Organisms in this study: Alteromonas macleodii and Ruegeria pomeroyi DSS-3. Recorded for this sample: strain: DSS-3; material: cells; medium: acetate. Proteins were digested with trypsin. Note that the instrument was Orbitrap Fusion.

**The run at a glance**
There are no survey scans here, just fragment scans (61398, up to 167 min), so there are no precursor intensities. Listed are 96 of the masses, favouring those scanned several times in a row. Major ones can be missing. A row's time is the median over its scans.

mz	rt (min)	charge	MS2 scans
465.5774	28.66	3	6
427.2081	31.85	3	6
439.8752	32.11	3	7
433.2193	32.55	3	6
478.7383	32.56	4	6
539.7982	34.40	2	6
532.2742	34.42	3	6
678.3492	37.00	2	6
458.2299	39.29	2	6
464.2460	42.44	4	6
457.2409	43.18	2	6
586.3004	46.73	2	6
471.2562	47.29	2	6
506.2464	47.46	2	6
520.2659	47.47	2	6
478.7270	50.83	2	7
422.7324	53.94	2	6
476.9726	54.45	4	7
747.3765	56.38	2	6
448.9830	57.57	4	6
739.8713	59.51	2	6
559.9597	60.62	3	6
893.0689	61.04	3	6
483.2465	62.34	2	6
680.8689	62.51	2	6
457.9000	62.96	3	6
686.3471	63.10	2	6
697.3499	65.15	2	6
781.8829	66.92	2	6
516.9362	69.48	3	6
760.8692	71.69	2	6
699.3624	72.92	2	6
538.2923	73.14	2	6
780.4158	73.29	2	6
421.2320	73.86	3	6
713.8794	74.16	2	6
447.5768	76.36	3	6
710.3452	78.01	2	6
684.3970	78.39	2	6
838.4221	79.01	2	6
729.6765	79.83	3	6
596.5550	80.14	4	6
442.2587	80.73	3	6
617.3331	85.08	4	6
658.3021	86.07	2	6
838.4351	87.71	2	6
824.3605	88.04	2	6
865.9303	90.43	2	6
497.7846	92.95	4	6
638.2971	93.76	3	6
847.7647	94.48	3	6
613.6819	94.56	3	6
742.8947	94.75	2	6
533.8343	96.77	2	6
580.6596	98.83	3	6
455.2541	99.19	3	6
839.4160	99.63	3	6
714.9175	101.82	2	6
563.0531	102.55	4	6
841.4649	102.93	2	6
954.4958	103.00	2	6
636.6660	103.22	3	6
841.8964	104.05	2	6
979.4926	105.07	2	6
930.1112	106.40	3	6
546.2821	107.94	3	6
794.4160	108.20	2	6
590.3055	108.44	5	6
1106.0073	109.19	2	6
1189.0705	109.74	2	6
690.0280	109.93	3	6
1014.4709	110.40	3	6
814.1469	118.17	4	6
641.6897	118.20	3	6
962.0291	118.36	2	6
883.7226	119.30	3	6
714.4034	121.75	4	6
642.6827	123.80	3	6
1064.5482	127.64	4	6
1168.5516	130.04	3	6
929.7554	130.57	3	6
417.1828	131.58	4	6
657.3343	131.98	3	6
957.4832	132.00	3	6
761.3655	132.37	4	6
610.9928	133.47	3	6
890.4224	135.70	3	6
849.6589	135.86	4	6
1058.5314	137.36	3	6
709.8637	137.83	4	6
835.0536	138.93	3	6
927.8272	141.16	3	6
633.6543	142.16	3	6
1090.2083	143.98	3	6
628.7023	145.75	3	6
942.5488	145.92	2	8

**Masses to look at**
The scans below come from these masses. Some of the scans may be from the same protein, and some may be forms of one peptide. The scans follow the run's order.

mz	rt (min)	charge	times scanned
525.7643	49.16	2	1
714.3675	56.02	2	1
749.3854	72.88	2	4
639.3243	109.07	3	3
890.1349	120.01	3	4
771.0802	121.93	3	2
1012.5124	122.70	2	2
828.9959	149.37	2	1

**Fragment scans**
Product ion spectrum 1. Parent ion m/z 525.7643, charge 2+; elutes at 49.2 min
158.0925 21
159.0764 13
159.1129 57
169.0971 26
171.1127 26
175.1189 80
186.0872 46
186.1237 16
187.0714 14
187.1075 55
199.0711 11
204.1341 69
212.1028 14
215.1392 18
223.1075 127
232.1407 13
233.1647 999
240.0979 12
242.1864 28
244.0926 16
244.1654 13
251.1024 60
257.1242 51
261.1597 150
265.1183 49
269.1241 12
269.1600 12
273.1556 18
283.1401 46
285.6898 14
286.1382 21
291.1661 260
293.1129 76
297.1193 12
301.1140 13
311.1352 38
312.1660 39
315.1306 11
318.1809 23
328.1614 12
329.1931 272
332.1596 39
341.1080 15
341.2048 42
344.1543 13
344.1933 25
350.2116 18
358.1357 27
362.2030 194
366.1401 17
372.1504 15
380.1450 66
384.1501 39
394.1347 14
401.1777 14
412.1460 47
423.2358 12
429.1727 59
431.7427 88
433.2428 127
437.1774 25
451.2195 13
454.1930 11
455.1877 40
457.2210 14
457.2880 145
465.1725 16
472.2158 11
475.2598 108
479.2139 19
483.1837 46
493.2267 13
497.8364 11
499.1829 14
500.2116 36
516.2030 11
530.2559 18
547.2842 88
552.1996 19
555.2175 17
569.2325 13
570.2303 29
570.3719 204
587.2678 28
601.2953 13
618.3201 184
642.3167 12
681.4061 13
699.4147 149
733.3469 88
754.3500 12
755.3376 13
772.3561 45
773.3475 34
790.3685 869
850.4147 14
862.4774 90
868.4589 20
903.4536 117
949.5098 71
Labelled peaks: y2 +GK = 204.1341, y3 +S = 291.1661, y4 +A = 362.2030, y5 +A = 433.2428, y6 +N = 547.2842, y7 +A = 618.3201, y8 +D = 733.3469, y9 +G = 790.3685, y10 +L = 903.4536, b2 +FL = 261.1597, b3 +G = 318.1809, y2-18 = 186.1237, y2-17 = 187.1075, y3-18 = 273.1556, y4-18 = 344.1933, y6-17 = 530.2559, y7-17 = 601.2953, y9-18 = 772.3561, y9-17 = 773.3475, a2 = 233.1647, int(AN-28) = 158.0925, int(AS) = 159.0764, int(LG) = 171.1127, int(AN) = 186.0872, int(DA) = 187.0714, int(GDA) = 244.0926, int(ANA) = 257.1242, int(LGD) = 286.1382, int(DAN) = 301.1140, int(ANAA) = 328.1614, int(NAAS) = 344.1543, int(GDAN) = 358.1357, int(DANA) = 372.1504
What it could be:
1) FLGDANAASGK (prob. 0.99)
From: Zinc metalloprotease (SPO1668, Q5LSU8)
Probably co-isolated: VSYELKPGR (2+, m/z 524.79): y1 = 175.1189, y2 = 232.1407, y3 = 329.1931, y4 = 457.2880, b4 = 479.2139, y5 = 570.3719, y6 = 699.4147, y7 = 862.4774, y8 = 949.5098

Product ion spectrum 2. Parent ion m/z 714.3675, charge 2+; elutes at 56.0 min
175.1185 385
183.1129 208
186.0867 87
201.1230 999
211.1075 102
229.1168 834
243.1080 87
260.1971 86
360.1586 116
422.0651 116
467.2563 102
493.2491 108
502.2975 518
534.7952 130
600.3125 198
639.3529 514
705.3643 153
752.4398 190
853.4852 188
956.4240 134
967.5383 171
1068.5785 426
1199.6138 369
Labelled peaks: y2 +IK = 260.1971, y5 +GQG = 502.2975, y6 +H = 639.3529, y7 +L = 752.4398, y8 +T = 853.4852, y9 +N = 967.5383, y10 +T = 1068.5785, y10^2+ = 534.7952, y11 +M = 1199.6138, y11^2+ = 600.3125, b2 +EV = 229.1168, b3 +M = 360.1586, b2-18 = 211.1075, a2 = 201.1230, p-18^2+ = 705.3643, int(GQ) = 186.0867, int(GQG) = 243.1080
What it could be:
1) EVMTNTLHGQGIK (prob. 0.99)
From: gamma-glutamyl-gamma-aminobutyrate hydrolase (SPO2837, Q5LPL1)

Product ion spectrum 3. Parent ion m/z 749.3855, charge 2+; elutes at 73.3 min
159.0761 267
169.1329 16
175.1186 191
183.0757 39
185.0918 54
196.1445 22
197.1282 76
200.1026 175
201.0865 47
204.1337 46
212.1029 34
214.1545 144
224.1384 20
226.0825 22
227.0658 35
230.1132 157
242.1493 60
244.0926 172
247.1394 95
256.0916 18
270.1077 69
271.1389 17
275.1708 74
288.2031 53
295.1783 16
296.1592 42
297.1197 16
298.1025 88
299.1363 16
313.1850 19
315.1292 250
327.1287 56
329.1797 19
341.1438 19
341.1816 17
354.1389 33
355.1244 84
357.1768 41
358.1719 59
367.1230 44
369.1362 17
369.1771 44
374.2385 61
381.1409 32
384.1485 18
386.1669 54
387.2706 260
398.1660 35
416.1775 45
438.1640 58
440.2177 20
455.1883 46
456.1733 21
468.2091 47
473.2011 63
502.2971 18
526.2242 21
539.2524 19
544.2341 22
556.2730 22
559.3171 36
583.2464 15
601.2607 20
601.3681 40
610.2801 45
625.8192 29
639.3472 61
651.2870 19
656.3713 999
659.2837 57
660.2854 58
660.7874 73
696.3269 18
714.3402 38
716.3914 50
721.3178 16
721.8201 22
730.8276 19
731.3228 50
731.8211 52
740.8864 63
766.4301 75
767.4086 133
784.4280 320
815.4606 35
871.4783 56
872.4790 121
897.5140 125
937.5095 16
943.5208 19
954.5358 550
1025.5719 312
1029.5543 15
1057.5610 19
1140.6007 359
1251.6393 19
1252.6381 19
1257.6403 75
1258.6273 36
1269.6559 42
Labelled peaks: y1 +R = 175.1186, y2 +I = 288.2031, y3 +V = 387.2706, y4 +D = 502.2971, y5 +G = 559.3171, y6 +P = 656.3713, y7 +Q = 784.4280, y8 +L = 897.5140, y9 +G = 954.5358, y10 +A = 1025.5719, y11 +D = 1140.6007, b2 +SA = 159.0761, b3 +A = 230.1132, b4 +Q = 358.1719, b5 +D = 473.2011, b6 +A = 544.2341, b7 +G = 601.2607, b8 +L = 714.3402, y6-17 = 639.3472, y7-17 = 767.4086, y9-17 = 937.5095, y12-17 = 1251.6393, b3-18 = 212.1029, b4-17 = 341.1438, b5-18 = 455.1883, b5-17 = 456.1733, b6-18 = 526.2242, b7-18 = 583.2464, b8-18 = 696.3269, int(AQ) = 200.1026, int(LQ-28) = 214.1545, int(LQ) = 242.1493, int(QD) = 244.0926, int(PGD) = 270.1077, int(AAQ) = 271.1389, int(AQD) = 315.1292, int(DAGL) = 357.1768, int(PGDV) = 369.1771, int(AAQD) = 386.1669, int(QPGD) = 398.1660, y12-17 13C = 1252.6381
What it could be:
1) SAAQDAGLQPGDVIR (prob. 0.99)
From: Zinc metalloprotease (SPO1668, Q5LSU8)

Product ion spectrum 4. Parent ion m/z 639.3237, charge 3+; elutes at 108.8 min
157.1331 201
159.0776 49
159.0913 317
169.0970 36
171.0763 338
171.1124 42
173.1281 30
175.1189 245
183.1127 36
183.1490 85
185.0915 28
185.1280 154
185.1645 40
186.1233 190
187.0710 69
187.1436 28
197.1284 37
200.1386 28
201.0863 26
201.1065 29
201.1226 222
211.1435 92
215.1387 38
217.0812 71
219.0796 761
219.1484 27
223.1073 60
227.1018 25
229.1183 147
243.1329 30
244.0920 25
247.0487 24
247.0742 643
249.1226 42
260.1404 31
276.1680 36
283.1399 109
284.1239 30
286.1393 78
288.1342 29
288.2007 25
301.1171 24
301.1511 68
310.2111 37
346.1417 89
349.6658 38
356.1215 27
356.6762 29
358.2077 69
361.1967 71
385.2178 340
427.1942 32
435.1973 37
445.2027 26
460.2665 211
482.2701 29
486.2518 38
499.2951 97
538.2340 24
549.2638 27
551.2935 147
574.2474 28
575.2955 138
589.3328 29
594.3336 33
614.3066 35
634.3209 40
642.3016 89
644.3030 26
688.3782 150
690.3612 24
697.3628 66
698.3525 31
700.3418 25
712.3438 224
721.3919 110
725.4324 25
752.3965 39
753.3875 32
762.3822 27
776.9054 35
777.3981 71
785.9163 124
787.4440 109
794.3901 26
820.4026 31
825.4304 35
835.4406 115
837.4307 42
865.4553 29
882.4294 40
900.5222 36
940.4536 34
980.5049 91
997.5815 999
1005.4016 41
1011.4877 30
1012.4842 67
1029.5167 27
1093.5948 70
Labelled peaks: y1 +R = 175.1189, y2 +W = 361.1967, y3 +V = 460.2665, y4 +D = 575.2955, y5 +L = 688.3782, y6 +V = 787.4440, y7 +L = 900.5222, y8 +P = 997.5815, y8^2+ = 499.2951, y13^2+ = 721.3919, y14^2+ +E = 785.9163, y15^2+ +V = 835.4406, b2 +DM = 247.0742, b3 +V = 346.1417, y6-18^2+ = 385.2178, y14-18^2+ = 776.9054, y14-17^2+ = 777.3981, a2 = 219.0796, int(EG-28) = 159.0776, int(PL-28) = 183.1490, int(GK) = 186.1233, int(EG) = 187.0710, int(VE-28) = 201.1226, int(PL) = 211.1435, int(VE) = 229.1183, int(VEG) = 286.1393, int(DGK) = 301.1511, int(PLV) = 310.2111, imm. W = 159.0913
What it could be:
1) DMVEGSDGKPLVLDVWR (prob. 0.99)
From: Zinc metalloprotease (SPO1668, Q5LSU8)

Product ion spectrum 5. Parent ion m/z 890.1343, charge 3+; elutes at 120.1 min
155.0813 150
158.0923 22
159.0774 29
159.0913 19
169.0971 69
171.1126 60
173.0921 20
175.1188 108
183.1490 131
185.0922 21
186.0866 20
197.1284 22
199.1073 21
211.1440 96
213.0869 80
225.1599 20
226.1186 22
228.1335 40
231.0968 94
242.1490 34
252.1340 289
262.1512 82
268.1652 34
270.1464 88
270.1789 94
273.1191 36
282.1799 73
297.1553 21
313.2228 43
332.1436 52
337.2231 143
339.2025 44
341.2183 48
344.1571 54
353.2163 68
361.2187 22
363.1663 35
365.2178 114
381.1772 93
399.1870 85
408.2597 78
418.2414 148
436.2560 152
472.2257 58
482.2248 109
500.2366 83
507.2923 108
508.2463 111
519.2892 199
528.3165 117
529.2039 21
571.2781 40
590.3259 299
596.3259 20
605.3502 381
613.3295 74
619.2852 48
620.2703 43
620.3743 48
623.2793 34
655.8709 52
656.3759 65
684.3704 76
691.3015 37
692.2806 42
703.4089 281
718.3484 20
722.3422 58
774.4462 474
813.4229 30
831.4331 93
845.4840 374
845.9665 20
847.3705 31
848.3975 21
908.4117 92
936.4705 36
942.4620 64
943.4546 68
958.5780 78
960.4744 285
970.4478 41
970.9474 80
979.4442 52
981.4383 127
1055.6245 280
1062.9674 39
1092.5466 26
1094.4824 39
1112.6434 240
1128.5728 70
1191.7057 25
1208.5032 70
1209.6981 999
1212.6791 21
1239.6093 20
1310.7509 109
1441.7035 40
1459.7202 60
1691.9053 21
Labelled peaks: y1 +R = 175.1188, y2 +S = 262.1512, y3 +V = 361.2187, y4 +G = 418.2414, y5 +T = 519.2892, y6 +A = 590.3259, y7 +L = 703.4089, y8 +A = 774.4462, y9 +A = 845.4840, y10 +L = 958.5780, y11 +P = 1055.6245, y11^2+ = 528.3165, y12 +G = 1112.6434, y13 +P = 1209.6981, y13^2+ = 605.3502, y14 +T = 1310.7509, y14^2+ = 655.8709, b2 +IG = 171.1126, b3 +V = 270.1789, b4 +A = 341.2183, b7 +SGQ = 613.3295, b8 +A = 684.3704, b9 +F = 831.4331, b10 +E = 960.4744, b12 +PA = 1128.5728, b15 +TET = 1459.7202, y1-17 = 158.0923, y18-17 = 1691.9053, y18-18^2+ = 845.9665, b9-18 = 813.4229, b10-18 = 942.4620, b10-17 = 943.4546, b15-18 = 1441.7035, a4 = 313.2228, a8 = 656.3759, int(PG) = 155.0813, int(AS) = 159.0774, int(PA) = 169.0971, int(AT) = 173.0921, int(PL-28) = 183.1490, int(GQ) = 186.0866, int(TP) = 199.1073, int(PL) = 211.1440, int(TE-18) = 213.0869, int(GVA) = 228.1335, int(TE) = 231.0968, int(PGP) = 252.1340, int(GPL) = 268.1652, int(PAT) = 270.1464, int(SGQ) = 273.1191, int(PLA) = 282.1799, int(TET) = 332.1436, int(GPLA) = 339.2025, int(ASGQ) = 344.1571, int(PLAA) = 353.2163, int(PGPL) = 365.2178, int(EPAT) = 399.1870, int(PGPLA) = 436.2560, int(PATET) = 500.2366, int(PGPLAA) = 507.2923
What it could be:
1) IGVASGQAFEPATETPGPLAALATGVSR (prob. 0.99)
From: Zinc metalloprotease (SPO1668, Q5LSU8)

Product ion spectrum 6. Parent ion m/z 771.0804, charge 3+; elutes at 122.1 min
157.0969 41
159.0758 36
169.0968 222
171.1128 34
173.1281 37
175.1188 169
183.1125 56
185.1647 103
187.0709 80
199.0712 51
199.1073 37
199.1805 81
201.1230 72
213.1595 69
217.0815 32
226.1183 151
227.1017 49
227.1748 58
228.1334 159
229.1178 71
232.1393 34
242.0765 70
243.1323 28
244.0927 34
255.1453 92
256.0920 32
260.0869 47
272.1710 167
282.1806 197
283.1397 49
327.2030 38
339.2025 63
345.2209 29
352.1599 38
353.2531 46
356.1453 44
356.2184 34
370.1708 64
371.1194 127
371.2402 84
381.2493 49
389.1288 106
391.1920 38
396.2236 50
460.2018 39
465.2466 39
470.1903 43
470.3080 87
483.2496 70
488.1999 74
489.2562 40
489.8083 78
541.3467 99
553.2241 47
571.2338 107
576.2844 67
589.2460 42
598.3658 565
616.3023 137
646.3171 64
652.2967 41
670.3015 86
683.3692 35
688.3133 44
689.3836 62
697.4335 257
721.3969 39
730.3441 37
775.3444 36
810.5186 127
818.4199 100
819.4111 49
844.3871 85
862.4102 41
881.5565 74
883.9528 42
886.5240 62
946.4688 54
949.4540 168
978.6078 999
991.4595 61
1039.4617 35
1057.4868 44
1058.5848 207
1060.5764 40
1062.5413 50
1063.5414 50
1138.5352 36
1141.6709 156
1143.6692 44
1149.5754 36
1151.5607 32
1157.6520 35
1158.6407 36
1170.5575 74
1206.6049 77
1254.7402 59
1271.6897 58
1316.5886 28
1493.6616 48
Labelled peaks: y1 +R = 175.1188, y2 +P = 272.1710, y3 +V = 371.2402, y4 +V = 470.3080, y5 +A = 541.3467, y6 +G = 598.3658, y7 +V = 697.4335, y8 +L = 810.5186, y9 +A = 881.5565, y10 +P = 978.6078, y10^2+ = 489.8083, y11 +Y = 1141.6709, b3 +DGS = 260.0869, b4 +E = 389.1288, b5 +V = 488.1999, b6 +T = 589.2460, b7 +V = 688.3133, b8 +S = 775.3444, b11 +GPQ = 1057.4868, b12 +L = 1170.5575, y2-17 = 255.1453, b3-18 = 242.0765, b4-18 = 371.1194, b5-18 = 470.1903, b6-18 = 571.2338, b7-18 = 670.3015, b11-18 = 1039.4617, b13-17 = 1316.5886, a5 = 460.2018, int(VG) = 157.0969, int(PA) = 169.0968, int(AV) = 171.1128, int(VT-28) = 173.1281, int(VT-18) = 183.1125, int(LV-28) = 185.1647, int(SE-18) = 199.0712, int(VT) = 201.1230, int(LV) = 213.1595, int(SE) = 217.0815, int(PQ) = 226.1183, int(VGA) = 228.1334, int(EV) = 229.1178, int(PAL) = 282.1806, int(GPQ) = 283.1397, int(VGAV) = 327.2030, int(PQL) = 339.2025, int(SGPQ) = 370.1708, int(PALV) = 381.2493, int(GPQL) = 396.2236
What it could be:
1) DGSEVTVSGPQLYPALVGAVVPR (prob. 0.99)
From: Zinc metalloprotease (SPO1668, Q5LSU8)

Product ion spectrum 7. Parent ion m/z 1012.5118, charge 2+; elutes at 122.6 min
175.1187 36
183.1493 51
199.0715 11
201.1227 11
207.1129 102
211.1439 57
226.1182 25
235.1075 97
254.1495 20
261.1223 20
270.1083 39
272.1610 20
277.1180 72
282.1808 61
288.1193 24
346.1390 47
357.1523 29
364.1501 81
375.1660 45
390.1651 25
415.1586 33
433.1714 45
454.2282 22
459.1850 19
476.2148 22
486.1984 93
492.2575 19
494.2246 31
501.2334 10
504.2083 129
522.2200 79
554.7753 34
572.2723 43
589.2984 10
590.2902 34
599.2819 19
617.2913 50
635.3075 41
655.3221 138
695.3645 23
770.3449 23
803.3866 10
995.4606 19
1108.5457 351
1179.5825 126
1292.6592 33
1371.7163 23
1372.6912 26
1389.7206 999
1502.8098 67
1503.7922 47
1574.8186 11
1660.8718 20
Labelled peaks: y1 +R = 175.1187, y4 +SVM = 492.2575, y5 +Y = 655.3221, y6 +D = 770.3449, y9 +PQL = 1108.5457, y9^2+ = 554.7753, y10 +A = 1179.5825, y10^2+ = 590.2902, y11 +L = 1292.6592, y12 +P = 1389.7206, y12^2+ = 695.3645, y13 +L = 1502.8098, y15 +SA = 1660.8718, b2 +SF = 235.1075, b3 +E = 364.1501, b5 +SA = 522.2200, b6 +L = 635.3075, y12-18 = 1371.7163, y12-17 = 1372.6912, b3-18 = 346.1390, b4-18 = 433.1714, b5-18 = 504.2083, b6-18 = 617.2913, a2 = 207.1129, a5 = 494.2246, int(LP-28) = 183.1493, int(LP) = 211.1439, int(PQ) = 226.1182, int(SAL-18) = 254.1495, int(ESA-18) = 270.1083, int(SAL) = 272.1610, int(FE) = 277.1180, int(ALP) = 282.1808, int(ESA) = 288.1193, int(PQLD) = 454.2282
What it could be:
1) SFESALPLAPQLDYSVMR (prob. 0.99)
From: Zinc metalloprotease (SPO1668, Q5LSU8)

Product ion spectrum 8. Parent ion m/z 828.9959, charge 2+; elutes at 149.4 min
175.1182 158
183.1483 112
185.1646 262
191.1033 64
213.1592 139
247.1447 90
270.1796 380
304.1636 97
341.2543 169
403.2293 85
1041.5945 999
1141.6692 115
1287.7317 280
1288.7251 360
Labelled peaks: y1 +R = 175.1182, y2 +E = 304.1636, y3 +V = 403.2293, b10 = 1141.6692
What it could be:
1) LNRASKPFVKLVER (prob. 0.85)
2) VLGVFVPLIEALTER isolated at M+1 (prob. 0.10)
More than one peptide fits the precursor and some of the fragments.
From: Short chain fatty acid transporter family protein (BFV95_2583, A0A1E7DCL2, Alteromonas macleodii)

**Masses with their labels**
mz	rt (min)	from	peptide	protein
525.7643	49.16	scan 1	FLGDANAASGK	Zinc metalloprotease (Q5LSU8)
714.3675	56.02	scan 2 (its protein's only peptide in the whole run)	EVMTNTLHGQGIK	gamma-glutamyl-gamma-aminobutyrate hydrolase (Q5LPL1) (rests on one peptide)
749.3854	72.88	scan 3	SAAQDAGLQPGDVIR	Zinc metalloprotease (Q5LSU8)
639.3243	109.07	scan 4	DMVEGSDGKPLVLDVWR	Zinc metalloprotease (Q5LSU8)
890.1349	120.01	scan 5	IGVASGQAFEPATETPGPLAALATGVSR	Zinc metalloprotease (Q5LSU8)
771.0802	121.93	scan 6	DGSEVTVSGPQLYPALVGAVVPR	Zinc metalloprotease (Q5LSU8)
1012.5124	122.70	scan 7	SFESALPLAPQLDYSVMR	Zinc metalloprotease (Q5LSU8)
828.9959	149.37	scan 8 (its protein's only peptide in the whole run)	LNRASKPFVKLVER	Short chain fatty acid transporter family protein (A0A1E7DCL2) (rests on one peptide)

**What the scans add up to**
- Scans 1, 3, 4, 5, 6 and 7: 6 peptides of Zinc metalloprotease (SPO1668, Q5LSU8). These scans cover residues 81-91, 198-253, 268-284 and 313-340 of its 456 residues.